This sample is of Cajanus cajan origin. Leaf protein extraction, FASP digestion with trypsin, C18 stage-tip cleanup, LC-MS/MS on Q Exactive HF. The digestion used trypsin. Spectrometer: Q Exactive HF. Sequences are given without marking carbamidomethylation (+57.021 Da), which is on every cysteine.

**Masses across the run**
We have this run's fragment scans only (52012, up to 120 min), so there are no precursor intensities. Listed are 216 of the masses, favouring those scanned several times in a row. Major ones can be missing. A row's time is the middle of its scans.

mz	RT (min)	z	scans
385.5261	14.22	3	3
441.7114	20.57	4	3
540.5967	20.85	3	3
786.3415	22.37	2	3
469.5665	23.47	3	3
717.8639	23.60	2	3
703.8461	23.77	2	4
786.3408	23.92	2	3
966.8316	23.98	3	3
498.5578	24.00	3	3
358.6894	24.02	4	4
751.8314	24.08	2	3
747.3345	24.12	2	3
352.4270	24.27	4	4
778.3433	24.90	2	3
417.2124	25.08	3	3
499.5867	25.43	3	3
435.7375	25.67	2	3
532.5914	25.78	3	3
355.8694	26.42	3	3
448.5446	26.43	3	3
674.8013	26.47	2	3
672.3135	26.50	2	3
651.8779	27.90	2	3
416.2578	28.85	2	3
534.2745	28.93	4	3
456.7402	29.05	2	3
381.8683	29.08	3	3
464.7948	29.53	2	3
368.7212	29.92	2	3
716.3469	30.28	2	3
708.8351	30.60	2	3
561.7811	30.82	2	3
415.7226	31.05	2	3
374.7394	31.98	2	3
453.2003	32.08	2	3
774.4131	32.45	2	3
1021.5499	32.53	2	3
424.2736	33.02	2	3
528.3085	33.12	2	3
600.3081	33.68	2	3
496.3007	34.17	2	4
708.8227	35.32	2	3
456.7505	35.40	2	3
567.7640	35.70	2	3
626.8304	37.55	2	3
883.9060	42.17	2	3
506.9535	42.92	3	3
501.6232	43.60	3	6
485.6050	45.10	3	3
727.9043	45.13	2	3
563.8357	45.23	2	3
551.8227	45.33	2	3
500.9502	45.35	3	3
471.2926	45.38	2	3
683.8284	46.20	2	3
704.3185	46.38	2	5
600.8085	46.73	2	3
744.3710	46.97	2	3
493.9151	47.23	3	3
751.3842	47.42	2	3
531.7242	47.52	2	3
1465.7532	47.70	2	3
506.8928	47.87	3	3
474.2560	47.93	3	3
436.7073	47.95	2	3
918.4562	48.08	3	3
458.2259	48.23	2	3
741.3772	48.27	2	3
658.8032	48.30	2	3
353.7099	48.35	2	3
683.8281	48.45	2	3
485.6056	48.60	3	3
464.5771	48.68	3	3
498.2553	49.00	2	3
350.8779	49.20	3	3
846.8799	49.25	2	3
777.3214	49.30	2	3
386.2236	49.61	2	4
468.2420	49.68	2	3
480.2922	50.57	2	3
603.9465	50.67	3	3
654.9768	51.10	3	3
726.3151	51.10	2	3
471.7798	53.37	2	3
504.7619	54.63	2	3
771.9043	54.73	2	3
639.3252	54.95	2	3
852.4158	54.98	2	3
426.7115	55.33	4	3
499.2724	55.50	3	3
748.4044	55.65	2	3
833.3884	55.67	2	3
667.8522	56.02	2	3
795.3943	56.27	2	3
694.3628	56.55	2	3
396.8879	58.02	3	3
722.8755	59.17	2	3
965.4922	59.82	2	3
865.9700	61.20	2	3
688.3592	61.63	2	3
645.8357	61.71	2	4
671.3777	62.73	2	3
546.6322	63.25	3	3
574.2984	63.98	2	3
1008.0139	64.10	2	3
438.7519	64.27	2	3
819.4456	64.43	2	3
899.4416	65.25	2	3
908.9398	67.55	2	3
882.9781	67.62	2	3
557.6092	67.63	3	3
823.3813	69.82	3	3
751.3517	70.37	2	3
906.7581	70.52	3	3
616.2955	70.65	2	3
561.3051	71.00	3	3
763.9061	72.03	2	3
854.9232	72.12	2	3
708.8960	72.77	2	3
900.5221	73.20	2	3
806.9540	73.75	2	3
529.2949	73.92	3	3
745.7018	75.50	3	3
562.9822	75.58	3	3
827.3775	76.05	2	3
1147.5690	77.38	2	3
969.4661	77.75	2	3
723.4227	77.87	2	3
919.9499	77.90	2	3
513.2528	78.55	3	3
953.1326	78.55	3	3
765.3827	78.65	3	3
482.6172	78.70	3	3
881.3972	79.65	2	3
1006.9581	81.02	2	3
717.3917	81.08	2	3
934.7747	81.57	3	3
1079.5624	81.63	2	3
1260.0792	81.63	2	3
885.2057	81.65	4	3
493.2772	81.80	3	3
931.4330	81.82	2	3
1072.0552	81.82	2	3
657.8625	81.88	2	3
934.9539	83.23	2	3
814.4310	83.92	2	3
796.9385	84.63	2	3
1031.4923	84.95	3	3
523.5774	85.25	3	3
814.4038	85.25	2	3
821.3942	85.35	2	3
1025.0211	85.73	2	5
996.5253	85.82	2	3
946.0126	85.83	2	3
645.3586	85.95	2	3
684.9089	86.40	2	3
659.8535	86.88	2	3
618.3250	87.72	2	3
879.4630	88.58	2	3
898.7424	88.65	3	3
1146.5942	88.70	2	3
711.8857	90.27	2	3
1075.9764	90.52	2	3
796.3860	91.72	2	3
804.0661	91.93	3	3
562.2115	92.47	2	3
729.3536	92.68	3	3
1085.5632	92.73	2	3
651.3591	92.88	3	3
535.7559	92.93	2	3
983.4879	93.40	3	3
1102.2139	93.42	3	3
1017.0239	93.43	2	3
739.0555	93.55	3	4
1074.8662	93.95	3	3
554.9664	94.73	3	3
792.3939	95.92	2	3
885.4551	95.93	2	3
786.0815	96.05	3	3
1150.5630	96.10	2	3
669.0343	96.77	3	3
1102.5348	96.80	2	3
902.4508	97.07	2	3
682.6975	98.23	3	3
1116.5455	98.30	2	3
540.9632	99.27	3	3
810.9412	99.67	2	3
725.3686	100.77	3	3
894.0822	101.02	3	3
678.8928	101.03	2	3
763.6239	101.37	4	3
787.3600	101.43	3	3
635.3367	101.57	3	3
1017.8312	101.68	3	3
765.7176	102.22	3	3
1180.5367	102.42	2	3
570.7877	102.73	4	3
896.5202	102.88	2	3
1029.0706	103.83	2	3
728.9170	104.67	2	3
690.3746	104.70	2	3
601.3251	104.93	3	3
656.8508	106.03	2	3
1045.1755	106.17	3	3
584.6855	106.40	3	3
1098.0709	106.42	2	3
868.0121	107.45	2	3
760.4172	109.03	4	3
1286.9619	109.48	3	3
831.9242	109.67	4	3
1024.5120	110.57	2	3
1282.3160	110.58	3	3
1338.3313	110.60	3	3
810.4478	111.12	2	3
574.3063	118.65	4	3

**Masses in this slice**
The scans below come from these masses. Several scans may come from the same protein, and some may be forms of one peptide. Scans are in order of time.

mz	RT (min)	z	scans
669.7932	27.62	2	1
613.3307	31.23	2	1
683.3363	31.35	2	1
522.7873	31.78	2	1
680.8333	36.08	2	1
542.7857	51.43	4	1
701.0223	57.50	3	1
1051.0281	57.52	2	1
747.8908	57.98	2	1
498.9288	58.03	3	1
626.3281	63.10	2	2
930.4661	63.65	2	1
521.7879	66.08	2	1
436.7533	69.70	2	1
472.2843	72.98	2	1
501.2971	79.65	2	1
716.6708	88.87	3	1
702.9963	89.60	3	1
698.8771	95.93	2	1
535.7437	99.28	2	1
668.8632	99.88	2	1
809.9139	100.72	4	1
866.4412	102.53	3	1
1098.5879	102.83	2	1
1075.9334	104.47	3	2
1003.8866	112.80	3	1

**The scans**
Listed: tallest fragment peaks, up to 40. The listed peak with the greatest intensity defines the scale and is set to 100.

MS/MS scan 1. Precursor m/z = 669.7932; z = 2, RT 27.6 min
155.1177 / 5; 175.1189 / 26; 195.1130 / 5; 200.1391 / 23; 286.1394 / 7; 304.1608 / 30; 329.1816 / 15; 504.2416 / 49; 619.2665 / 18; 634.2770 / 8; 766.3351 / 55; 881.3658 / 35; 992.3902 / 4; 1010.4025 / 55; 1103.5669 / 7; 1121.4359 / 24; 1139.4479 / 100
Proposed peptide: AKEEDFDAEER, 0.99
Peaks accounted for:
155.1177 / 5 n/a; 175.1189 / 26 y1; 195.1130 / 5 n/a; 200.1391 / 23 b2; 286.1394 / 7 n/a; 304.1608 / 30 y2; 329.1816 / 15 b3; 504.2416 / 49 y4; 619.2665 / 18 y5; 634.2770 / 8 y10^2+; 766.3351 / 55 y6; 881.3658 / 35 y7; 992.3902 / 4 y8-H2O; 1010.4025 / 55 y8; 1103.5669 / 7 n/a; 1121.4359 / 24 y9-H2O; 1139.4479 / 100 y9

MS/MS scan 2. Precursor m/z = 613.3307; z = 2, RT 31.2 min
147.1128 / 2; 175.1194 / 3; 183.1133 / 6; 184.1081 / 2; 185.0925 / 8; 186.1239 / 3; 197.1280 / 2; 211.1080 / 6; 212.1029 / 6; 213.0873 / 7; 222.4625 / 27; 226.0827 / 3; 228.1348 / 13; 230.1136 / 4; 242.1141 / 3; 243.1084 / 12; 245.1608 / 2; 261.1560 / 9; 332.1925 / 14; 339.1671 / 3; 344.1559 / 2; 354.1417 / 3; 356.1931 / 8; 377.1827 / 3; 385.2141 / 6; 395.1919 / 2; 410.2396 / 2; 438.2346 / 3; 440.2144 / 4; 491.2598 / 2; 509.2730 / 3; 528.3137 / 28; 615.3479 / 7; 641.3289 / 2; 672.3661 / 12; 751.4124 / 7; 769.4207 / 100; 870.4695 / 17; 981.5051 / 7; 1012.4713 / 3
Proposed peptide: LNQTPGSPVAGGK, 0.99
Peaks accounted for:
147.1128 / 2 y1; 175.1194 / 3 n/a; 183.1133 / 6 n/a; 184.1081 / 2 n/a; 185.0925 / 8 internal SP; 186.1239 / 3 y2-H2O; 197.1280 / 2 internal PV; 211.1080 / 6 b2-NH3; 212.1029 / 6 internal QT-H2O; 213.0873 / 7 n/a; 222.4625 / 27 n/a; 226.0827 / 3 n/a; 228.1348 / 13 b2; 230.1136 / 4 internal QT; 242.1141 / 3 internal PGS; 243.1084 / 12 internal NQ; 245.1608 / 2 n/a; 261.1560 / 9 y3; 332.1925 / 14 y4; 339.1671 / 3 b3-NH3; 344.1559 / 2 internal NQT; 354.1417 / 3 n/a; 356.1931 / 8 b3; 377.1827 / 3 n/a; 385.2141 / 6 y9^2+; 395.1919 / 2 n/a; 410.2396 / 2 n/a; 438.2346 / 3 internal PGSPV; 440.2144 / 4 b4-NH3; 491.2598 / 2 n/a; 509.2730 / 3 internal PGSPVA; 528.3137 / 28 y6; 615.3479 / 7 y7; 641.3289 / 2 n/a; 672.3661 / 12 y8; 751.4124 / 7 y9-H2O; 769.4207 / 100 y9; 870.4695 / 17 y10; 981.5051 / 7 y11-NH3; 1012.4713 / 3 n/a

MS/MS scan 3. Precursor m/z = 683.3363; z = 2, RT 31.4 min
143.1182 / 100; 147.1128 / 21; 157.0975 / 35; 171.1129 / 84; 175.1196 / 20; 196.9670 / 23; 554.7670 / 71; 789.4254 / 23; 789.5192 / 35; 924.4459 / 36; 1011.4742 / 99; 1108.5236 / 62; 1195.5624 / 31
Proposed peptide: AVSPSENQYTAAK, 0.90
Peaks accounted for:
143.1182 / 100 a2; 147.1128 / 21 y1; 157.0975 / 35 n/a; 171.1129 / 84 b2; 175.1196 / 20 n/a; 196.9670 / 23 n/a; 554.7670 / 71 y10^2+; 789.4254 / 23 n/a; 789.5192 / 35 n/a; 924.4459 / 36 y8; 1011.4742 / 99 y9; 1108.5236 / 62 y10; 1195.5624 / 31 y11

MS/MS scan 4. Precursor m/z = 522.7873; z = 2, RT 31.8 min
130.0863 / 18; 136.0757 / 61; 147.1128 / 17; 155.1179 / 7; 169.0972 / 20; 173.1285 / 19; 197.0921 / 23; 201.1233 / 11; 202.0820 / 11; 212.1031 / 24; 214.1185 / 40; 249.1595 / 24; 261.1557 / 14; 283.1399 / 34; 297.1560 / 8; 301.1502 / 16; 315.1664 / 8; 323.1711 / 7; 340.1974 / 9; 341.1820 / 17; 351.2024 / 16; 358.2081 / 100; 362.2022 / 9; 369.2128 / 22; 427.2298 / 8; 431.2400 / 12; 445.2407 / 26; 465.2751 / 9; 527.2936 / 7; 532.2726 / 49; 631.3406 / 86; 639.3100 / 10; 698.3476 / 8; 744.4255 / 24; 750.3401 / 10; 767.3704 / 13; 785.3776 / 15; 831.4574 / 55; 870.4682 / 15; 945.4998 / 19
Proposed peptide: VNSIVSSPNK, 0.99
Peaks accounted for:
130.0863 / 18 y1-NH3; 136.0757 / 61 n/a; 147.1128 / 17 y1; 155.1179 / 7 n/a; 169.0972 / 20 n/a; 173.1285 / 19 internal SI-CO; 197.0921 / 23 b2-NH3; 201.1233 / 11 internal SI; 202.0820 / 11 internal NS; 212.1031 / 24 internal PN; 214.1185 / 40 b2; 249.1595 / 24 n/a; 261.1557 / 14 y2; 283.1399 / 34 b3-H2O; 297.1560 / 8 internal NSI-H2O; 301.1502 / 16 b3; 315.1664 / 8 internal NSI; 323.1711 / 7 n/a; 340.1974 / 9 y3-H2O; 341.1820 / 17 y3-NH3; 351.2024 / 16 n/a; 358.2081 / 100 y3; 362.2022 / 9 n/a; 369.2128 / 22 n/a; 427.2298 / 8 y4-H2O; 431.2400 / 12 n/a; 445.2407 / 26 y4; 465.2751 / 9 n/a; 527.2936 / 7 n/a; 532.2726 / 49 y5; 631.3406 / 86 y6; 639.3100 / 10 n/a; 698.3476 / 8 n/a; 744.4255 / 24 y7; 750.3401 / 10 n/a; 767.3704 / 13 n/a; 785.3776 / 15 n/a; 831.4574 / 55 y8; 870.4682 / 15 n/a; 945.4998 / 19 y9

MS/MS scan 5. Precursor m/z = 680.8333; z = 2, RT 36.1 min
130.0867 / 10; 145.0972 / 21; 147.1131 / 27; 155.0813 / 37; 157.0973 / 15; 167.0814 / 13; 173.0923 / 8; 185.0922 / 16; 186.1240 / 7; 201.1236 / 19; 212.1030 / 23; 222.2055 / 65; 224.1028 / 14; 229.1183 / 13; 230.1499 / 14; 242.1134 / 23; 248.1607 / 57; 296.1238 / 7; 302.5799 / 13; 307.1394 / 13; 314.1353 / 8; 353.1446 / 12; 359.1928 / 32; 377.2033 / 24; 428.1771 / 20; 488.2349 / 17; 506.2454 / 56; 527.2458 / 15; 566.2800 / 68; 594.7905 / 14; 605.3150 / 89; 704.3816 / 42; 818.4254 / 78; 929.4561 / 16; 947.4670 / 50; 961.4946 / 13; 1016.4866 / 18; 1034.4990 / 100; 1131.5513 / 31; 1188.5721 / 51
Proposed peptide: ATGPSENVVEETK, 0.99
Peaks accounted for:
130.0867 / 10 y1-NH3; 145.0972 / 21 a2; 147.1131 / 27 y1; 155.0813 / 37 b2-H2O; 157.0973 / 15 internal PS-CO; 167.0814 / 13 internal PS-H2O; 173.0923 / 8 b2; 185.0922 / 16 internal PS; 186.1240 / 7 n/a; 201.1236 / 19 internal VE-CO; 212.1030 / 23 b3-H2O; 222.2055 / 65 n/a; 224.1028 / 14 internal GPS-H2O; 229.1183 / 13 internal VE; 230.1499 / 14 y2-H2O; 242.1134 / 23 internal GPS; 248.1607 / 57 y2; 296.1238 / 7 internal PSE-H2O; 302.5799 / 13 n/a; 307.1394 / 13 n/a; 314.1353 / 8 internal PSE; 353.1446 / 12 n/a; 359.1928 / 32 y3-H2O; 377.2033 / 24 y3; 428.1771 / 20 internal PSEN; 488.2349 / 17 y4-H2O; 506.2454 / 56 y4; 527.2458 / 15 internal PSENV; 566.2800 / 68 y10^2+; 594.7905 / 14 y11^2+; 605.3150 / 89 y5; 704.3816 / 42 y6; 818.4254 / 78 y7; 929.4561 / 16 y8-H2O; 947.4670 / 50 y8; 961.4946 / 13 n/a; 1016.4866 / 18 y9-H2O; 1034.4990 / 100 y9; 1131.5513 / 31 y10; 1188.5721 / 51 y11

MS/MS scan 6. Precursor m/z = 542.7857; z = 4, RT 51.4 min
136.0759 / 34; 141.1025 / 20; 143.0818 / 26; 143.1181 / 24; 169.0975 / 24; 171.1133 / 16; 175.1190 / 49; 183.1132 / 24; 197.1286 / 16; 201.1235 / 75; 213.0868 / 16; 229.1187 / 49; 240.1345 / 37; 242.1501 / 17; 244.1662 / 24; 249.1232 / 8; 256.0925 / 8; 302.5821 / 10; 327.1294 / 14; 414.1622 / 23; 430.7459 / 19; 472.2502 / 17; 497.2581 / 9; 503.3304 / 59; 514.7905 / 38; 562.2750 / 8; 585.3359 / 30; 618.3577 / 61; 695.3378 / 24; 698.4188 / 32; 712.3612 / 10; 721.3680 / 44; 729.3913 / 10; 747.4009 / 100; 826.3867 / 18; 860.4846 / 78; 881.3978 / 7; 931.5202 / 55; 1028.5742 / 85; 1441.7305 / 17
Proposed peptide: AAVEVEKPDNSPALEDSLKR, 0.99
Peaks accounted for:
136.0759 / 34 n/a; 141.1025 / 20 internal PA-CO; 143.0818 / 26 b2; 143.1181 / 24 internal AV-CO; 169.0975 / 24 internal PA; 171.1133 / 16 internal AV; 175.1190 / 49 y1; 183.1132 / 24 internal SL-H2O; 197.1286 / 16 n/a; 201.1235 / 75 internal SL; 213.0868 / 16 internal PD; 229.1187 / 49 internal VE; 240.1345 / 37 n/a; 242.1501 / 17 b3; 244.1662 / 24 n/a; 249.1232 / 8 n/a; 256.0925 / 8 n/a; 302.5821 / 10 n/a; 327.1294 / 14 internal PDN; 414.1622 / 23 internal PDNS; 430.7459 / 19 y7^2+; 472.2502 / 17 n/a; 497.2581 / 9 n/a; 503.3304 / 59 y4; 514.7905 / 38 y9^2+; 562.2750 / 8 n/a; 585.3359 / 30 n/a; 618.3577 / 61 y5; 695.3378 / 24 n/a; 698.4188 / 32 n/a; 712.3612 / 10 y13-H2O^2+; 721.3680 / 44 y13^2+; 729.3913 / 10 y6-H2O; 747.4009 / 100 y6; 826.3867 / 18 n/a; 860.4846 / 78 y7; 881.3978 / 7 n/a; 931.5202 / 55 y8; 1028.5742 / 85 y9; 1441.7305 / 17 y13

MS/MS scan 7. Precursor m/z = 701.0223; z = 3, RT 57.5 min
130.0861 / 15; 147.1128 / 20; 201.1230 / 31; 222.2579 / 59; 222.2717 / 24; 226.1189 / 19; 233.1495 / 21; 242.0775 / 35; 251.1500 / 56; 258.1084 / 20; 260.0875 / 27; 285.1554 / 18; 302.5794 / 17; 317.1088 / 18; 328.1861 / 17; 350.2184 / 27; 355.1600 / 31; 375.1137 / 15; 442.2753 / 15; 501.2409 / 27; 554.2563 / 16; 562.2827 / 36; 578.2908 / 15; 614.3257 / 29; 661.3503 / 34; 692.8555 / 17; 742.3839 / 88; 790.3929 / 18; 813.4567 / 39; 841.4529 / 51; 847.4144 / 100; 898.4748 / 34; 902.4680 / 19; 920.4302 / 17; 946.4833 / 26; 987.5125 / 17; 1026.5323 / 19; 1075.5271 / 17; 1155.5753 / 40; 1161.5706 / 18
Proposed peptide: SREQLQVGQEVGEVSNDVK, 0.99
Peaks accounted for:
130.0861 / 15 y1-NH3; 147.1128 / 20 y1; 201.1230 / 31 n/a; 222.2579 / 59 n/a; 222.2717 / 24 n/a; 226.1189 / 19 n/a; 233.1495 / 21 n/a; 242.0775 / 35 n/a; 251.1500 / 56 n/a; 258.1084 / 20 internal EQ; 260.0875 / 27 n/a; 285.1554 / 18 internal QVG; 302.5794 / 17 n/a; 317.1088 / 18 internal SND; 328.1861 / 17 n/a; 350.2184 / 27 n/a; 355.1600 / 31 n/a; 375.1137 / 15 n/a; 442.2753 / 15 n/a; 501.2409 / 27 b4; 554.2563 / 16 n/a; 562.2827 / 36 y5; 578.2908 / 15 b10^2+; 614.3257 / 29 b5; 661.3503 / 34 y6; 692.8555 / 17 n/a; 742.3839 / 88 b6; 790.3929 / 18 y7; 813.4567 / 39 a7; 841.4529 / 51 b7; 847.4144 / 100 y8; 898.4748 / 34 b8; 902.4680 / 19 n/a; 920.4302 / 17 n/a; 946.4833 / 26 y9; 987.5125 / 17 n/a; 1026.5323 / 19 b9; 1075.5271 / 17 y10; 1155.5753 / 40 b10; 1161.5706 / 18 n/a

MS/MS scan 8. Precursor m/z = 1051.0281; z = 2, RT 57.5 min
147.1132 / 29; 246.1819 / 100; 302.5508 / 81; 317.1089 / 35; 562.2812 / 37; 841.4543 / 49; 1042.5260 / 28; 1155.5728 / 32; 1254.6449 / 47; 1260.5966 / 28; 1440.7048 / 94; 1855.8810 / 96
Same neutral mass as scan 7, in a different charge state and at about the same time. Shared peaks include scan 7's b7, b10, y1 and y5.
Proposed peptide: SREQLQVGQEVGEVSNDVK, 0.90
Peaks accounted for:
147.1132 / 29 y1; 246.1819 / 100 y2; 302.5508 / 81 n/a; 317.1089 / 35 internal SND; 562.2812 / 37 y5; 841.4543 / 49 b7; 1042.5260 / 28 prec-NH3^2+; 1155.5728 / 32 b10; 1254.6449 / 47 b11; 1260.5966 / 28 y12; 1440.7048 / 94 b13; 1855.8810 / 96 b17

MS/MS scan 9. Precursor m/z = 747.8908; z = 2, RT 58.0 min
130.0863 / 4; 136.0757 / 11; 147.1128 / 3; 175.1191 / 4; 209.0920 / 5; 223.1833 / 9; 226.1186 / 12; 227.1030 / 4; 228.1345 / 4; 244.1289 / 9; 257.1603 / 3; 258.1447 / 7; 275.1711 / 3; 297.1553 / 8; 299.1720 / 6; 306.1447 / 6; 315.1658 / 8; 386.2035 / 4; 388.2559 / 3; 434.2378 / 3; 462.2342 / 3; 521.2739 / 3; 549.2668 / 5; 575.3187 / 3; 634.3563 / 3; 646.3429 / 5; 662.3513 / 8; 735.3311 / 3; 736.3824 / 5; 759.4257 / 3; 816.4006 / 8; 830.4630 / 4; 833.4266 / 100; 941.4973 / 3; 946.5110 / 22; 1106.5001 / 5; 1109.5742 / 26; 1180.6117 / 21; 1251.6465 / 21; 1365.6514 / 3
Proposed peptide: DKAAYIPGINYNR, 0.99
Peaks accounted for:
130.0863 / 4 n/a; 136.0757 / 11 imm. Y; 147.1128 / 3 n/a; 175.1191 / 4 y1; 209.0920 / 5 n/a; 223.1833 / 9 n/a; 226.1186 / 12 b2-H2O; 227.1030 / 4 b2-NH3; 228.1345 / 4 internal IN; 244.1289 / 9 b2; 257.1603 / 3 n/a; 258.1447 / 7 n/a; 275.1711 / 3 n/a; 297.1553 / 8 b3-H2O; 299.1720 / 6 n/a; 306.1447 / 6 internal AAY; 315.1658 / 8 b3; 386.2035 / 4 b4; 388.2559 / 3 n/a; 434.2378 / 3 internal KAAY; 462.2342 / 3 n/a; 521.2739 / 3 a5; 549.2668 / 5 b5; 575.3187 / 3 n/a; 634.3563 / 3 a6; 646.3429 / 5 n/a; 662.3513 / 8 b6; 735.3311 / 3 n/a; 736.3824 / 5 n/a; 759.4257 / 3 n/a; 816.4006 / 8 y7-NH3; 830.4630 / 4 n/a; 833.4266 / 100 y7; 941.4973 / 3 n/a; 946.5110 / 22 y8; 1106.5001 / 5 n/a; 1109.5742 / 26 y9; 1180.6117 / 21 y10; 1251.6465 / 21 y11; 1365.6514 / 3 n/a

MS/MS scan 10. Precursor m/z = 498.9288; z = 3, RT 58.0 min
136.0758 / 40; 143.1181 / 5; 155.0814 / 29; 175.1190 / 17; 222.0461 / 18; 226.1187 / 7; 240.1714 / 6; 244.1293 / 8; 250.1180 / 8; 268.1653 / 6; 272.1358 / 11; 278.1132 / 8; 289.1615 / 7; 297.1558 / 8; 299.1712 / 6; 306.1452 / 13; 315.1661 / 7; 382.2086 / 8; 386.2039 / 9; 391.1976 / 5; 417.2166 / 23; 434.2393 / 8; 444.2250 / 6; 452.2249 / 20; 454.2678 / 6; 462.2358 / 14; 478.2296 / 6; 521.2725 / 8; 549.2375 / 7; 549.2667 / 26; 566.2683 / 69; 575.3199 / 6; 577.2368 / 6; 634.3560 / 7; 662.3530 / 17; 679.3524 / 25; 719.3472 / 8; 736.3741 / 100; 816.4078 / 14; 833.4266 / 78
The same neutral mass as scan 9, in a different charge state and at about the same time. Shared peaks include scan 9's b2, b3, b4, b5, b6, y1 and y7.
Proposed peptide: DKAAYIPGINYNR, 0.99
Peaks accounted for:
136.0758 / 40 imm. Y; 143.1181 / 5 n/a; 155.0814 / 29 internal PG; 175.1190 / 17 y1; 222.0461 / 18 n/a; 226.1187 / 7 b2-H2O; 240.1714 / 6 n/a; 244.1293 / 8 b2; 250.1180 / 8 internal NY-CO; 268.1653 / 6 internal IPG; 272.1358 / 11 y2-NH3; 278.1132 / 8 internal NY; 289.1615 / 7 y2; 297.1558 / 8 b3-H2O; 299.1712 / 6 n/a; 306.1452 / 13 internal AAY; 315.1661 / 7 b3; 382.2086 / 8 internal PGIN; 386.2039 / 9 b4; 391.1976 / 5 internal INY; 417.2166 / 23 y7^2+; 434.2393 / 8 internal KAAY; 444.2250 / 6 n/a; 452.2249 / 20 y3; 454.2678 / 6 n/a; 462.2358 / 14 n/a; 478.2296 / 6 n/a; 521.2725 / 8 a5; 549.2375 / 7 y4-NH3; 549.2667 / 26 b5; 566.2683 / 69 y4; 575.3199 / 6 n/a; 577.2368 / 6 n/a; 634.3560 / 7 a6; 662.3530 / 17 b6; 679.3524 / 25 y5; 719.3472 / 8 y6-NH3; 736.3741 / 100 y6; 816.4078 / 14 y7-NH3; 833.4266 / 78 y7

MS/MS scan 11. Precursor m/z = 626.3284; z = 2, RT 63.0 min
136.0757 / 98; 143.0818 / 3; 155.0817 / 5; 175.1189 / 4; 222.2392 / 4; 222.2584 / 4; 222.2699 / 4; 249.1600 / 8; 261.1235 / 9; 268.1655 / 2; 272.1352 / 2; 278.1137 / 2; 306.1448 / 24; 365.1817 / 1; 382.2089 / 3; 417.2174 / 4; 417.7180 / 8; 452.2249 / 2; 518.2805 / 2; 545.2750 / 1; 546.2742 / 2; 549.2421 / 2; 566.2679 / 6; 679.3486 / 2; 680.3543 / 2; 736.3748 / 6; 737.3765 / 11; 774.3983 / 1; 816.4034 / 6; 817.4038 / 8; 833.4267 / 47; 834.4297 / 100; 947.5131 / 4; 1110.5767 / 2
Against scan 10, the neutral mass is about 243.12 Da lighter. Shared peaks include scan 10's y1, y3, y4, y5, y6, y7 and y7^2+. Moved by the same mass: scan 10's b4 to 143.0818 (b2 here), b5 to 306.1448 (b3 here).
Proposed peptide: AAYIPGINYNR, 0.99
Peaks accounted for:
136.0757 / 98 imm. Y; 143.0818 / 3 b2; 155.0817 / 5 internal PG; 175.1189 / 4 y1; 222.2392 / 4 n/a; 222.2584 / 4 n/a; 222.2699 / 4 n/a; 249.1600 / 8 n/a; 261.1235 / 9 n/a; 268.1655 / 2 internal IPG; 272.1352 / 2 y2-NH3; 278.1137 / 2 internal NY; 306.1448 / 24 b3; 365.1817 / 1 n/a; 382.2089 / 3 internal PGIN; 417.2174 / 4 y7^2+; 417.7180 / 8 n/a; 452.2249 / 2 y3; 518.2805 / 2 n/a; 545.2750 / 1 internal PGINY; 546.2742 / 2 n/a; 549.2421 / 2 y4-NH3; 566.2679 / 6 y4; 679.3486 / 2 y5; 680.3543 / 2 n/a; 736.3748 / 6 y6; 737.3765 / 11 n/a; 774.3983 / 1 n/a; 816.4034 / 6 y7-NH3; 817.4038 / 8 n/a; 833.4267 / 47 y7; 834.4297 / 100 n/a; 947.5131 / 4 n/a; 1110.5767 / 2 n/a

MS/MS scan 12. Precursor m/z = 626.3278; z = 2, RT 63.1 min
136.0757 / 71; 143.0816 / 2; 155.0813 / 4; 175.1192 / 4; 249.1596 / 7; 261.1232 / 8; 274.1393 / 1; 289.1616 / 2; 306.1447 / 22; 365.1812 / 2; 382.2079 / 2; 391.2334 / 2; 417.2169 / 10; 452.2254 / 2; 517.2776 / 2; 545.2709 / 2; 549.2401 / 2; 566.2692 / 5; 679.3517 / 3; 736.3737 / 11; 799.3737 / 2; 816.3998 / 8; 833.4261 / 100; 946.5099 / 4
Same precursor as scan 11 and at about the same time. Recurring here: that scan's b3, y1, y3, y4, y5, y6, y7 and y7^2+.
Proposed peptide: AAYIPGINYNR, 0.99
Peaks accounted for:
136.0757 / 71 imm. Y; 143.0816 / 2 b2; 155.0813 / 4 internal PG; 175.1192 / 4 y1; 249.1596 / 7 n/a; 261.1232 / 8 n/a; 274.1393 / 1 n/a; 289.1616 / 2 y2; 306.1447 / 22 b3; 365.1812 / 2 n/a; 382.2079 / 2 internal PGIN; 391.2334 / 2 n/a; 417.2169 / 10 y7^2+; 452.2254 / 2 y3; 517.2776 / 2 n/a; 545.2709 / 2 internal PGINY; 549.2401 / 2 y4-NH3; 566.2692 / 5 y4; 679.3517 / 3 y5; 736.3737 / 11 y6; 799.3737 / 2 n/a; 816.3998 / 8 y7-NH3; 833.4261 / 100 y7; 946.5099 / 4 y8

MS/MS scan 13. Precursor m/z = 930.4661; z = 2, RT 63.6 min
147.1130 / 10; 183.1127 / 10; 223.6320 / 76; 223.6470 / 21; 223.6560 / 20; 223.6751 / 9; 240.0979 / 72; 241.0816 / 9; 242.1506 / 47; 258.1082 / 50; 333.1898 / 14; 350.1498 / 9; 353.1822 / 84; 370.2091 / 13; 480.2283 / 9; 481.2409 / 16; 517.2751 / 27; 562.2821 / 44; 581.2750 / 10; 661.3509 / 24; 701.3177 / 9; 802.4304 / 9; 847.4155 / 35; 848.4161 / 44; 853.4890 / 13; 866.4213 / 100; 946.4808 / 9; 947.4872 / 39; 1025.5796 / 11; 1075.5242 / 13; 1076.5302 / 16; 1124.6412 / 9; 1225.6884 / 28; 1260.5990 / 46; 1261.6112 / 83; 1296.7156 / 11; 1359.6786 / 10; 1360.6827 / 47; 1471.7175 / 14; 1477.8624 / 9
Proposed peptide: EQLQVGQEVGEVSNDVK with an M+2 precursor, 0.99
Peaks accounted for:
147.1130 / 10 y1; 183.1127 / 10 n/a; 223.6320 / 76 n/a; 223.6470 / 21 n/a; 223.6560 / 20 n/a; 223.6751 / 9 n/a; 240.0979 / 72 b2-H2O; 241.0816 / 9 b2-NH3; 242.1506 / 47 n/a; 258.1082 / 50 b2; 333.1898 / 14 n/a; 350.1498 / 9 n/a; 353.1822 / 84 b3-H2O; 370.2091 / 13 internal QLQ; 480.2283 / 9 n/a; 481.2409 / 16 b4-H2O; 517.2751 / 27 n/a; 562.2821 / 44 y5; 581.2750 / 10 n/a; 661.3509 / 24 y6; 701.3177 / 9 n/a; 802.4304 / 9 n/a; 847.4155 / 35 y8; 848.4161 / 44 y8 13C; 853.4890 / 13 n/a; 866.4213 / 100 n/a; 946.4808 / 9 y9; 947.4872 / 39 y9 13C; 1025.5796 / 11 n/a; 1075.5242 / 13 y10; 1076.5302 / 16 y10 13C; 1124.6412 / 9 n/a; 1225.6884 / 28 n/a; 1260.5990 / 46 y12; 1261.6112 / 83 y12 13C; 1296.7156 / 11 n/a; 1359.6786 / 10 y13; 1360.6827 / 47 y13 13C; 1471.7175 / 14 n/a; 1477.8624 / 9 n/a

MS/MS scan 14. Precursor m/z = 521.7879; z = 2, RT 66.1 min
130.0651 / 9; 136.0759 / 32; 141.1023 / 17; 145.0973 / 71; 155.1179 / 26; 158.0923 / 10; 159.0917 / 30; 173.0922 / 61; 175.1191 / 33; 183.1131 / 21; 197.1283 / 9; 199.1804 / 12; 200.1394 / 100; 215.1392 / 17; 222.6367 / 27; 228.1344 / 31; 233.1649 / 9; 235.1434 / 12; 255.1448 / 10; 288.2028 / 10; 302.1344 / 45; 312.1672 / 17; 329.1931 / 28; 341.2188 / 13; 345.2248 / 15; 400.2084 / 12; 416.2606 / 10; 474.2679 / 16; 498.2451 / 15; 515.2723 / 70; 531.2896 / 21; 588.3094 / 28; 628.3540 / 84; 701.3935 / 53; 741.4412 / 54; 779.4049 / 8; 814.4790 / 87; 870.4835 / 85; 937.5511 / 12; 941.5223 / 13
Proposed peptide: TAEIIWGPR, 0.99
Peaks accounted for:
130.0651 / 9 n/a; 136.0759 / 32 n/a; 141.1023 / 17 n/a; 145.0973 / 71 a2; 155.1179 / 26 n/a; 158.0923 / 10 y1-NH3; 159.0917 / 30 imm. W; 173.0922 / 61 b2; 175.1191 / 33 y1; 183.1131 / 21 n/a; 197.1283 / 9 n/a; 199.1804 / 12 n/a; 200.1394 / 100 n/a; 215.1392 / 17 n/a; 222.6367 / 27 n/a; 228.1344 / 31 n/a; 233.1649 / 9 n/a; 235.1434 / 12 n/a; 255.1448 / 10 y2-NH3; 288.2028 / 10 n/a; 302.1344 / 45 b3; 312.1672 / 17 y3-NH3; 329.1931 / 28 y3; 341.2188 / 13 n/a; 345.2248 / 15 n/a; 400.2084 / 12 n/a; 416.2606 / 10 n/a; 474.2679 / 16 n/a; 498.2451 / 15 y4-NH3; 515.2723 / 70 y4; 531.2896 / 21 n/a; 588.3094 / 28 n/a; 628.3540 / 84 y5; 701.3935 / 53 n/a; 741.4412 / 54 y6; 779.4049 / 8 n/a; 814.4790 / 87 n/a; 870.4835 / 85 y7; 937.5511 / 12 n/a; 941.5223 / 13 y8

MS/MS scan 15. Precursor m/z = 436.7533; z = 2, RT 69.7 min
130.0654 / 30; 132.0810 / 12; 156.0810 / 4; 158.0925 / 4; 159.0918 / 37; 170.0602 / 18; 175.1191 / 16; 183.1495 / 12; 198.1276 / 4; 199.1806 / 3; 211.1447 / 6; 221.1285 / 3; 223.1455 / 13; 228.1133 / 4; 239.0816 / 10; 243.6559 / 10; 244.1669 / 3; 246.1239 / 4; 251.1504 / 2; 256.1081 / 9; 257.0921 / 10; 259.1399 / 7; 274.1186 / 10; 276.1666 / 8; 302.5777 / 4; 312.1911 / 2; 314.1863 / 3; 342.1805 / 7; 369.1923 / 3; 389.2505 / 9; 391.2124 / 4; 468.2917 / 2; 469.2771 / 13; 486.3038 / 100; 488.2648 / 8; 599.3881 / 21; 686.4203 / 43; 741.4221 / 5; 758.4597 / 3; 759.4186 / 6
Proposed peptide: WSIPITR, 0.99
Peaks accounted for:
130.0654 / 30 n/a; 132.0810 / 12 n/a; 156.0810 / 4 n/a; 158.0925 / 4 y1-NH3; 159.0918 / 37 imm. W; 170.0602 / 18 n/a; 175.1191 / 16 y1; 183.1495 / 12 internal IP-CO; 198.1276 / 4 n/a; 199.1806 / 3 n/a; 211.1447 / 6 internal IP; 221.1285 / 3 n/a; 223.1455 / 13 n/a; 228.1133 / 4 n/a; 239.0816 / 10 n/a; 243.6559 / 10 y4^2+; 244.1669 / 3 n/a; 246.1239 / 4 a2; 251.1504 / 2 n/a; 256.1081 / 9 b2-H2O; 257.0921 / 10 n/a; 259.1399 / 7 y2-NH3; 274.1186 / 10 b2; 276.1666 / 8 y2; 302.5777 / 4 n/a; 312.1911 / 2 internal PIT; 314.1863 / 3 n/a; 342.1805 / 7 n/a; 369.1923 / 3 b3-H2O; 389.2505 / 9 y3; 391.2124 / 4 n/a; 468.2917 / 2 y4-H2O; 469.2771 / 13 y4-NH3; 486.3038 / 100 y4; 488.2648 / 8 n/a; 599.3881 / 21 y5; 686.4203 / 43 y6; 741.4221 / 5 n/a; 758.4597 / 3 n/a; 759.4186 / 6 n/a

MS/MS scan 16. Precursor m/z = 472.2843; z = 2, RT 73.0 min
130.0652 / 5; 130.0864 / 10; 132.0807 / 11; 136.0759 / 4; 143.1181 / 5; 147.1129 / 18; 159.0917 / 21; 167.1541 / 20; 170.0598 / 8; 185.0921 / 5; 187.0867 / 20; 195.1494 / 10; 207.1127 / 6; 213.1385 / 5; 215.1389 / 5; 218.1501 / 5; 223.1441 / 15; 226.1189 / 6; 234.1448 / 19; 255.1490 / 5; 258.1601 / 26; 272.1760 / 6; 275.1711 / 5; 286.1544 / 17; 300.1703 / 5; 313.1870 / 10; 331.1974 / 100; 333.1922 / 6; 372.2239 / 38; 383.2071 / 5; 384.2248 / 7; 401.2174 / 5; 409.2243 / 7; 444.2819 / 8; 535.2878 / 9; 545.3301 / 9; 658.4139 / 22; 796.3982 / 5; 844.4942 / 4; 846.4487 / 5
Proposed peptide: VWLITPSK, 0.90
Peaks accounted for:
130.0652 / 5 n/a; 130.0864 / 10 y1-NH3; 132.0807 / 11 n/a; 136.0759 / 4 n/a; 143.1181 / 5 n/a; 147.1129 / 18 y1; 159.0917 / 21 imm. W; 167.1541 / 20 n/a; 170.0598 / 8 n/a; 185.0921 / 5 internal PS; 187.0867 / 20 n/a; 195.1494 / 10 n/a; 207.1127 / 6 n/a; 213.1385 / 5 n/a; 215.1389 / 5 internal IT; 218.1501 / 5 n/a; 223.1441 / 15 n/a; 226.1189 / 6 n/a; 234.1448 / 19 y2; 255.1490 / 5 n/a; 258.1601 / 26 a2; 272.1760 / 6 internal WL-CO; 275.1711 / 5 n/a; 286.1544 / 17 b2; 300.1703 / 5 internal WL; 313.1870 / 10 y3-H2O; 331.1974 / 100 y3; 333.1922 / 6 n/a; 372.2239 / 38 n/a; 383.2071 / 5 n/a; 384.2248 / 7 n/a; 401.2174 / 5 n/a; 409.2243 / 7 n/a; 444.2819 / 8 n/a; 535.2878 / 9 n/a; 545.3301 / 9 y5; 658.4139 / 22 y6; 796.3982 / 5 n/a; 844.4942 / 4 y7; 846.4487 / 5 n/a

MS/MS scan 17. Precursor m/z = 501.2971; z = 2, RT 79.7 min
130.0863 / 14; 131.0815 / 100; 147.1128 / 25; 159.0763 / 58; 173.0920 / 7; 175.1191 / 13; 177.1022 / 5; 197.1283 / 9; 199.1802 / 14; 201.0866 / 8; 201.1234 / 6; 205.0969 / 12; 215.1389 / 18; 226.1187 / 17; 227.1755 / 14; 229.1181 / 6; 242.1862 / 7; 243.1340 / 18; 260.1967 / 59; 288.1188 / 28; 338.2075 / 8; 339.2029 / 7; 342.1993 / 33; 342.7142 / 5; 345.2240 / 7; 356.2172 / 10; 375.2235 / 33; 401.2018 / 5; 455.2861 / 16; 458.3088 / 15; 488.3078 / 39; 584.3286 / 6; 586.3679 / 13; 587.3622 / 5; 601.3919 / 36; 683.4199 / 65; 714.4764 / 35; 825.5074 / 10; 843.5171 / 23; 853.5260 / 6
Proposed peptide: SAELLLDLK, 0.99
Peaks accounted for:
130.0863 / 14 y1-NH3; 131.0815 / 100 a2; 147.1128 / 25 y1; 159.0763 / 58 b2; 173.0920 / 7 internal AE-CO; 175.1191 / 13 n/a; 177.1022 / 5 n/a; 197.1283 / 9 n/a; 199.1802 / 14 internal LL-CO; 201.0866 / 8 internal AE; 201.1234 / 6 internal LD-CO; 205.0969 / 12 n/a; 215.1389 / 18 internal EL-CO; 226.1187 / 17 n/a; 227.1755 / 14 internal LL; 229.1181 / 6 internal LD; 242.1862 / 7 y2-H2O; 243.1340 / 18 internal EL; 260.1967 / 59 y2; 288.1188 / 28 b3; 338.2075 / 8 internal ELL-H2O; 339.2029 / 7 n/a; 342.1993 / 33 internal LLD; 342.7142 / 5 n/a; 345.2240 / 7 n/a; 356.2172 / 10 internal ELL; 375.2235 / 33 y3; 401.2018 / 5 b4; 455.2861 / 16 internal LLLD; 458.3088 / 15 n/a; 488.3078 / 39 y4; 584.3286 / 6 n/a; 586.3679 / 13 n/a; 587.3622 / 5 n/a; 601.3919 / 36 y5; 683.4199 / 65 n/a; 714.4764 / 35 y6; 825.5074 / 10 y7-H2O; 843.5171 / 23 y7; 853.5260 / 6 n/a

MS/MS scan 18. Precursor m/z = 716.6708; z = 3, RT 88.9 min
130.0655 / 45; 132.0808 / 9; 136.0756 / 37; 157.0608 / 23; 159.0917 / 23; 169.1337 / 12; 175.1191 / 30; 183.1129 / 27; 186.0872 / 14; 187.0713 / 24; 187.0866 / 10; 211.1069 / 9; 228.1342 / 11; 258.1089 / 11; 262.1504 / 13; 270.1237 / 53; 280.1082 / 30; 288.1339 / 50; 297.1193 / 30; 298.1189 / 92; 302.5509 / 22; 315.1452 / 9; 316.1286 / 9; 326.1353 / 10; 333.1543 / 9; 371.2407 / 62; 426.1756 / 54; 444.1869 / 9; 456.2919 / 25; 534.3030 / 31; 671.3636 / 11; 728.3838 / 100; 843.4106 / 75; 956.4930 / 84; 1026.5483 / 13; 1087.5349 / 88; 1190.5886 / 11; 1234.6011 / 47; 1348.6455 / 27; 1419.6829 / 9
Proposed peptide: EWQVDAANFMIDGHYPVR, 0.99
Peaks accounted for:
130.0655 / 45 n/a; 132.0808 / 9 n/a; 136.0756 / 37 imm. Y; 157.0608 / 23 n/a; 159.0917 / 23 imm. W; 169.1337 / 12 n/a; 175.1191 / 30 y1; 183.1129 / 27 n/a; 186.0872 / 14 internal AN; 187.0713 / 24 internal DA; 187.0866 / 10 n/a; 211.1069 / 9 n/a; 228.1342 / 11 internal QV; 258.1089 / 11 internal DAA; 262.1504 / 13 n/a; 270.1237 / 53 n/a; 280.1082 / 30 n/a; 288.1339 / 50 a2; 297.1193 / 30 n/a; 298.1189 / 92 b2-H2O; 302.5509 / 22 n/a; 315.1452 / 9 internal WQ; 316.1286 / 9 b2; 326.1353 / 10 n/a; 333.1543 / 9 internal ANF; 371.2407 / 62 y3; 426.1756 / 54 b3-H2O; 444.1869 / 9 b3; 456.2919 / 25 n/a; 534.3030 / 31 y4; 671.3636 / 11 y5; 728.3838 / 100 y6; 843.4106 / 75 y7; 956.4930 / 84 y8; 1026.5483 / 13 n/a; 1087.5349 / 88 y9; 1190.5886 / 11 n/a; 1234.6011 / 47 y10; 1348.6455 / 27 y11; 1419.6829 / 9 y12

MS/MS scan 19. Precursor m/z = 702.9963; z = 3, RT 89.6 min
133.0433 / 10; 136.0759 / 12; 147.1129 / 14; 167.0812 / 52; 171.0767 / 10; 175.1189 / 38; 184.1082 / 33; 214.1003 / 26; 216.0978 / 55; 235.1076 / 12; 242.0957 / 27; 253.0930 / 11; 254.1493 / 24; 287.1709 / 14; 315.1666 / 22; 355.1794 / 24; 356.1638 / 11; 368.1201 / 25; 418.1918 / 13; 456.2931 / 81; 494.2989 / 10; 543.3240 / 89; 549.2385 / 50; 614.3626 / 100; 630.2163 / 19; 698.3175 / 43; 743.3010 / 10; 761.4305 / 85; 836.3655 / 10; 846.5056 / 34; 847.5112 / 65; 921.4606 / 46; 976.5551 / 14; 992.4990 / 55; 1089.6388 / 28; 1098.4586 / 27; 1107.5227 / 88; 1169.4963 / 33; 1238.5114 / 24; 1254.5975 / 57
Proposed peptide: QMLIDDHFDACFASPLAR, 0.99
Peaks accounted for:
133.0433 / 10 imm. C(cam); 136.0759 / 12 n/a; 147.1129 / 14 n/a; 167.0812 / 52 n/a; 171.0767 / 10 n/a; 175.1189 / 38 y1; 184.1082 / 33 n/a; 214.1003 / 26 n/a; 216.0978 / 55 n/a; 235.1076 / 12 n/a; 242.0957 / 27 b2-H2O; 253.0930 / 11 internal DH; 254.1493 / 24 n/a; 287.1709 / 14 n/a; 315.1666 / 22 n/a; 355.1794 / 24 b3-H2O; 356.1638 / 11 b3-NH3; 368.1201 / 25 internal DDH; 418.1918 / 13 b7-H2O^2+; 456.2931 / 81 y4; 494.2989 / 10 n/a; 543.3240 / 89 y5; 549.2385 / 50 b9-H2O^2+; 614.3626 / 100 y6; 630.2163 / 19 n/a; 698.3175 / 43 b6-H2O; 743.3010 / 10 n/a; 761.4305 / 85 y7; 836.3655 / 10 b7-NH3; 846.5056 / 34 n/a; 847.5112 / 65 n/a; 921.4606 / 46 y8; 976.5551 / 14 n/a; 992.4990 / 55 y9; 1089.6388 / 28 n/a; 1098.4586 / 27 b9-NH3; 1107.5227 / 88 y10; 1169.4963 / 33 b10-NH3; 1238.5114 / 24 n/a; 1254.5975 / 57 y11
Probable second peptide in the scan: SGAVLEPGVVLSFK/2 at m/z 701.90, with 147.1129: y1, 216.0978: b3, 315.1666: b4, 494.2989: y4, 846.5056: y8

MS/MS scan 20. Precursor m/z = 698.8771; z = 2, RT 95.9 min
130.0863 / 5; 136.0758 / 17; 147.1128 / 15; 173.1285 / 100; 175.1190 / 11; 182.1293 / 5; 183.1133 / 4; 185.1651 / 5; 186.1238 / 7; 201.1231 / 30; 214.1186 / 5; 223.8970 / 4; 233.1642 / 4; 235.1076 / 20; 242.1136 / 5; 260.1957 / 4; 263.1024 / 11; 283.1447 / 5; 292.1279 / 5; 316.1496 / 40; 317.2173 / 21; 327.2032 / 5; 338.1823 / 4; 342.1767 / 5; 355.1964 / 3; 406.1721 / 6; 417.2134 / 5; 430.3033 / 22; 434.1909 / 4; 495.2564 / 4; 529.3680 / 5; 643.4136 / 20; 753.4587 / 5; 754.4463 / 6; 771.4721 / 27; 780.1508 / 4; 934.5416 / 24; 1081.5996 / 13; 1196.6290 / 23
Proposed peptide: SLDFYQNVLGLK, 0.99
Peaks accounted for:
130.0863 / 5 y1-NH3; 136.0758 / 17 imm. Y; 147.1128 / 15 y1; 173.1285 / 100 a2; 175.1190 / 11 n/a; 182.1293 / 5 n/a; 183.1133 / 4 b2-H2O; 185.1651 / 5 n/a; 186.1238 / 7 internal NV-CO; 201.1231 / 30 b2; 214.1186 / 5 internal NV; 223.8970 / 4 n/a; 233.1642 / 4 n/a; 235.1076 / 20 internal DF-CO; 242.1136 / 5 n/a; 260.1957 / 4 y2; 263.1024 / 11 internal DF; 283.1447 / 5 n/a; 292.1279 / 5 internal YQ; 316.1496 / 40 b3; 317.2173 / 21 y3; 327.2032 / 5 internal NVL; 338.1823 / 4 n/a; 342.1767 / 5 internal QNV; 355.1964 / 3 n/a; 406.1721 / 6 internal YQN; 417.2134 / 5 n/a; 430.3033 / 22 y4; 434.1909 / 4 n/a; 495.2564 / 4 n/a; 529.3680 / 5 y5; 643.4136 / 20 y6; 753.4587 / 5 n/a; 754.4463 / 6 y7-NH3; 771.4721 / 27 y7; 780.1508 / 4 n/a; 934.5416 / 24 y8; 1081.5996 / 13 y9; 1196.6290 / 23 y10

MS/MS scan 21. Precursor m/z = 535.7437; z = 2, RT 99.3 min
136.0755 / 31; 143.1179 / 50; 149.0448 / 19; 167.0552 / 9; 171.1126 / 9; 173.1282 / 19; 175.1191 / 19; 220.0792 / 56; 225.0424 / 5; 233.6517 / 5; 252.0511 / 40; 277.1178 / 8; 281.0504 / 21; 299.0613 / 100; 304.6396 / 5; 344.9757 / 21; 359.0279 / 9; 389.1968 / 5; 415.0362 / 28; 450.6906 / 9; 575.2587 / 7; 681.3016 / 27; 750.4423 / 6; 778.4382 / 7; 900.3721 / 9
Proposed peptide: no reliable match

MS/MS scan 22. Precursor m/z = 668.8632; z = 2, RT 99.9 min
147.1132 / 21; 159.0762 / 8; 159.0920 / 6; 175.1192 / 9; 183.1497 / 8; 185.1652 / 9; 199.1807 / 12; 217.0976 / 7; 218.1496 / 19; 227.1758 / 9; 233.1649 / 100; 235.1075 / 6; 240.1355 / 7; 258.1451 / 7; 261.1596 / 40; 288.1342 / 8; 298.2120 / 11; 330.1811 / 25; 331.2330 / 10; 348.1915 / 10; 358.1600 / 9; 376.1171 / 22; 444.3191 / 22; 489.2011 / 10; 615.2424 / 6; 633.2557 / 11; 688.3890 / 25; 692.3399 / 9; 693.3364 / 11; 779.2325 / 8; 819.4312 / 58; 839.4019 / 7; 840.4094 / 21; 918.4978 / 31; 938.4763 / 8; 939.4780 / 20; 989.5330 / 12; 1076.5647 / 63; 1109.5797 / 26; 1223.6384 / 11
Proposed peptide: IFAAVM(ox)EDLLAK, 0.95
Peaks accounted for:
147.1132 / 21 y1; 159.0762 / 8 n/a; 159.0920 / 6 n/a; 175.1192 / 9 n/a; 183.1497 / 8 n/a; 185.1652 / 9 n/a; 199.1807 / 12 internal LL-CO; 217.0976 / 7 n/a; 218.1496 / 19 y2; 227.1758 / 9 internal LL; 233.1649 / 100 a2; 235.1075 / 6 n/a; 240.1355 / 7 n/a; 258.1451 / 7 n/a; 261.1596 / 40 b2; 288.1342 / 8 n/a; 298.2120 / 11 internal LLA; 330.1811 / 25 n/a; 331.2330 / 10 y3; 348.1915 / 10 n/a; 358.1600 / 9 internal EDL; 376.1171 / 22 n/a; 444.3191 / 22 y4; 489.2011 / 10 n/a; 615.2424 / 6 n/a; 633.2557 / 11 n/a; 688.3890 / 25 y6; 692.3399 / 9 n/a; 693.3364 / 11 n/a; 779.2325 / 8 n/a; 819.4312 / 58 n/a; 839.4019 / 7 n/a; 840.4094 / 21 n/a; 918.4978 / 31 n/a; 938.4763 / 8 n/a; 939.4780 / 20 n/a; 989.5330 / 12 n/a; 1076.5647 / 63 y10; 1109.5797 / 26 n/a; 1223.6384 / 11 y11

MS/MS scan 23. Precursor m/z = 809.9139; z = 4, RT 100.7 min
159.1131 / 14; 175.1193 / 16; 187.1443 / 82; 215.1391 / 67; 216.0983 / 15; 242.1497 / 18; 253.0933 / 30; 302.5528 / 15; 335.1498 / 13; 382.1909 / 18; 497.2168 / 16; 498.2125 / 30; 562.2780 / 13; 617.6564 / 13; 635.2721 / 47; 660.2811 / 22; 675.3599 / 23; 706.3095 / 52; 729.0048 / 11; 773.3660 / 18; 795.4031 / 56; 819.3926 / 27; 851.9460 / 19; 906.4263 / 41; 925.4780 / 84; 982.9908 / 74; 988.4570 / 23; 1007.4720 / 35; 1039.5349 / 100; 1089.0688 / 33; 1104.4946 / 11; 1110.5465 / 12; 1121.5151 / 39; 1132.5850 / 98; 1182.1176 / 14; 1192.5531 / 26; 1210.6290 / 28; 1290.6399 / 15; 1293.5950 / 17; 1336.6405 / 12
Proposed peptide: TLLQSNCGVSVLDFIPRPEGGSPHICLNR, 0.99
Peaks accounted for:
159.1131 / 14 n/a; 175.1193 / 16 y1; 187.1443 / 82 a2; 215.1391 / 67 b2; 216.0983 / 15 internal QS; 242.1497 / 18 internal LQ; 253.0933 / 30 n/a; 302.5528 / 15 n/a; 335.1498 / 13 n/a; 382.1909 / 18 n/a; 497.2168 / 16 n/a; 498.2125 / 30 n/a; 562.2780 / 13 y4; 617.6564 / 13 n/a; 635.2721 / 47 n/a; 660.2811 / 22 n/a; 675.3599 / 23 y5; 706.3095 / 52 n/a; 729.0048 / 11 n/a; 773.3660 / 18 n/a; 795.4031 / 56 y14^2+; 819.3926 / 27 n/a; 851.9460 / 19 y15^2+; 906.4263 / 41 n/a; 925.4780 / 84 y16^2+; 982.9908 / 74 y17^2+; 988.4570 / 23 n/a; 1007.4720 / 35 n/a; 1039.5349 / 100 y18^2+; 1089.0688 / 33 y19^2+; 1104.4946 / 11 n/a; 1110.5465 / 12 y10; 1121.5151 / 39 n/a; 1132.5850 / 98 y20^2+; 1182.1176 / 14 y21^2+; 1192.5531 / 26 n/a; 1210.6290 / 28 y22^2+; 1290.6399 / 15 y23^2+; 1293.5950 / 17 n/a; 1336.6405 / 12 y12

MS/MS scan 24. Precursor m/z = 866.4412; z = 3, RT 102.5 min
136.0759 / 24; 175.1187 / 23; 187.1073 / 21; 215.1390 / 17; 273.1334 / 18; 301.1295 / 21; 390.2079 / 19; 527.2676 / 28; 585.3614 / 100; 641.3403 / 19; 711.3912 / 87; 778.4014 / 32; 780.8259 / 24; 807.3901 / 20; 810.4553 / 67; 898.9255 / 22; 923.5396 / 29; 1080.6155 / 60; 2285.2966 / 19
Proposed peptide: DVLGEQHIEQYFSQIVALHGSAR, 0.90
Peaks accounted for:
136.0759 / 24 imm. Y; 175.1187 / 23 y1; 187.1073 / 21 a2; 215.1390 / 17 n/a; 273.1334 / 18 n/a; 301.1295 / 21 n/a; 390.2079 / 19 y4; 527.2676 / 28 y5; 585.3614 / 100 n/a; 641.3403 / 19 n/a; 711.3912 / 87 y7; 778.4014 / 32 n/a; 780.8259 / 24 n/a; 807.3901 / 20 n/a; 810.4553 / 67 y8; 898.9255 / 22 n/a; 923.5396 / 29 y9; 1080.6155 / 60 n/a; 2285.2966 / 19 n/a

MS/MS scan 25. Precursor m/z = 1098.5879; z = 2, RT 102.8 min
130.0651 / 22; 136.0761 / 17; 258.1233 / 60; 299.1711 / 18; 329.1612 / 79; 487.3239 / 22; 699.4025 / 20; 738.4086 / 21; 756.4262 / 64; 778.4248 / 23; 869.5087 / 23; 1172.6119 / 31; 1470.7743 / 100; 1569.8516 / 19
Proposed peptide: WAAINAVGQLSTDLGPDLQVK, 0.90
Peaks accounted for:
130.0651 / 22 n/a; 136.0761 / 17 n/a; 258.1233 / 60 b2; 299.1711 / 18 internal AIN; 329.1612 / 79 b3; 487.3239 / 22 y4; 699.4025 / 20 y6; 738.4086 / 21 y7-H2O; 756.4262 / 64 y7; 778.4248 / 23 n/a; 869.5087 / 23 y8; 1172.6119 / 31 y11; 1470.7743 / 100 y14; 1569.8516 / 19 y15

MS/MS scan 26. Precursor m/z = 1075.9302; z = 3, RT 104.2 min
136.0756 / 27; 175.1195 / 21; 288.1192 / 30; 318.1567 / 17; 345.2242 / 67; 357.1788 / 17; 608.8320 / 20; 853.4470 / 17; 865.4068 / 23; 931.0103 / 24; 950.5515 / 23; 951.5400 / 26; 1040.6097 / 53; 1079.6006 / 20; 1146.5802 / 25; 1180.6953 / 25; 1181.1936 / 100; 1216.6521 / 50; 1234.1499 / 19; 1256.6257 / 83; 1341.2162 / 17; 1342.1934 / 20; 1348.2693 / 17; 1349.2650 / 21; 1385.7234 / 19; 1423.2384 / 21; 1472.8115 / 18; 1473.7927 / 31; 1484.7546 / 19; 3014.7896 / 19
Proposed peptide: no peptide assigned

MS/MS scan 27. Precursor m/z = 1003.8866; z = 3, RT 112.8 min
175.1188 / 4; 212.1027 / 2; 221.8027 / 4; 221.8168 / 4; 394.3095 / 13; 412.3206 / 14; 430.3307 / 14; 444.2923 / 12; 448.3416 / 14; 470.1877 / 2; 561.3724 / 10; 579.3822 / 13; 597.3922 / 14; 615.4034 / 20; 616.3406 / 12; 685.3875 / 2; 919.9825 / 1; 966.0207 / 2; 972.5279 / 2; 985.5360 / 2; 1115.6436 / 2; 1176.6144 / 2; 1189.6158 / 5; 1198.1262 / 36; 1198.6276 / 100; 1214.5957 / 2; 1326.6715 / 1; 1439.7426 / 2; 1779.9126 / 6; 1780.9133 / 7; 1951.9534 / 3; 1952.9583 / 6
Proposed peptide: unassigned

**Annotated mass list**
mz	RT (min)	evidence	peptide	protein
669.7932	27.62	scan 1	AKEEDFDAEER	Importin-5 (A0A151TQX2)
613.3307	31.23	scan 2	LNQTPGSPVAGGK	2-carboxy-D-arabinitol-1-phosphatase (A0A151TNM6)
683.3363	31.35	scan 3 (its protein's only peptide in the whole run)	AVSPSENQYTAAK	RING-type E3 ubiquitin transferase (A0A151SGX4) (rests on one peptide)
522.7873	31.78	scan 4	VNSIVSSPNK	2-carboxy-D-arabinitol-1-phosphatase (A0A151TNM6)
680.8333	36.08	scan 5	ATGPSENVVEETK	Uncharacterized protein (A0A151SS48)
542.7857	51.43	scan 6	AAVEVEKPDNSPALEDSLKR	Uncharacterized protein (A0A151SS48)
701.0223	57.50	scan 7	SREQLQVGQEVGEVSNDVK	Uncharacterized protein (A0A151SS48)
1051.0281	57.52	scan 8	SREQLQVGQEVGEVSNDVK	Uncharacterized protein (A0A151SS48)
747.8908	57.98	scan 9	DKAAYIPGINYNR	Non-specific lipid-transfer protein (A0A151RPP8)
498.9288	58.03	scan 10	DKAAYIPGINYNR	Non-specific lipid-transfer protein (A0A151RPP8)
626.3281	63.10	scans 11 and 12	AAYIPGINYNR	Non-specific lipid-transfer protein (A0A151RPP8)
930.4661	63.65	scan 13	EQLQVGQEVGEVSNDVK with an M+2 precursor	Uncharacterized protein (A0A151SS48)
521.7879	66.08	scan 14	TAEIIWGPR	2-carboxy-D-arabinitol-1-phosphatase (A0A151TNM6)
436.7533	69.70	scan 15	WSIPITR	2-carboxy-D-arabinitol-1-phosphatase (A0A151TNM6)
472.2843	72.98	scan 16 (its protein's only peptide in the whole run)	VWLITPSK	Vegetative incompatibility protein HET-E-1 (A0A151TE50) (rests on one peptide)
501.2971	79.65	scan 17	SAELLLDLK	2-carboxy-D-arabinitol-1-phosphatase (A0A151TNM6)
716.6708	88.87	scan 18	EWQVDAANFMIDGHYPVR	2-carboxy-D-arabinitol-1-phosphatase (A0A151TNM6)
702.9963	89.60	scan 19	QMLIDDHFDACFASPLAR	2-carboxy-D-arabinitol-1-phosphatase (A0A151TNM6)
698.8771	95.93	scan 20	SLDFYQNVLGLK	VOC domain-containing protein (A0A151SRX0)
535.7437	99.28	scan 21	not assigned	-
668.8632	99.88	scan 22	IFAAVM(ox)EDLLAK	Pectin acetylesterase (A0A151RUA5)
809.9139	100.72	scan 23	TLLQSNCGVSVLDFIPRPEGGSPHICLNR	2-carboxy-D-arabinitol-1-phosphatase (A0A151TNM6)
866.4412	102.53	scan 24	DVLGEQHIEQYFSQIVALHGSAR	Pectin acetylesterase (A0A151RUA5)
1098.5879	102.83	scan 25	WAAINAVGQLSTDLGPDLQVK	Importin-5 (A0A151TQX2)
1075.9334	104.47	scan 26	not assigned	-
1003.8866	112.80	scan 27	not assigned	-

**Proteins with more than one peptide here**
- Scans 1 and 25: 2 peptides of Importin-5 (KK1_008633, A0A151TQX2). These scans cover residues 399-419 and 795-805 of its 1078 residues.
- Scans 2, 4, 14, 15, 17, 18, 19 and 23: 8 peptides of 2-carboxy-D-arabinitol-1-phosphatase (KK1_022287, A0A151TNM6). These scans cover residues 99-116, 120-128, 164-181, 228-269, 314-332 and 482-488 of its 496 residues.
- Scans 5, 6, 7, 8 and 13: 4 peptides of Uncharacterized protein (KK1_003853, A0A151SS48). These scans cover residues 63-82, 296-308 and 521-539 of its 802 residues.
- Scans 9, 10, 11 and 12: 2 peptides of Non-specific lipid-transfer protein (KK1_033984, A0A151RPP8). These scans cover residues 79-91 of its 115 residues.
- Scans 22 and 24: 2 peptides of Pectin acetylesterase (KK1_032292, A0A151RUA5). These scans cover residues 149-160 and 211-233 of its 487 residues.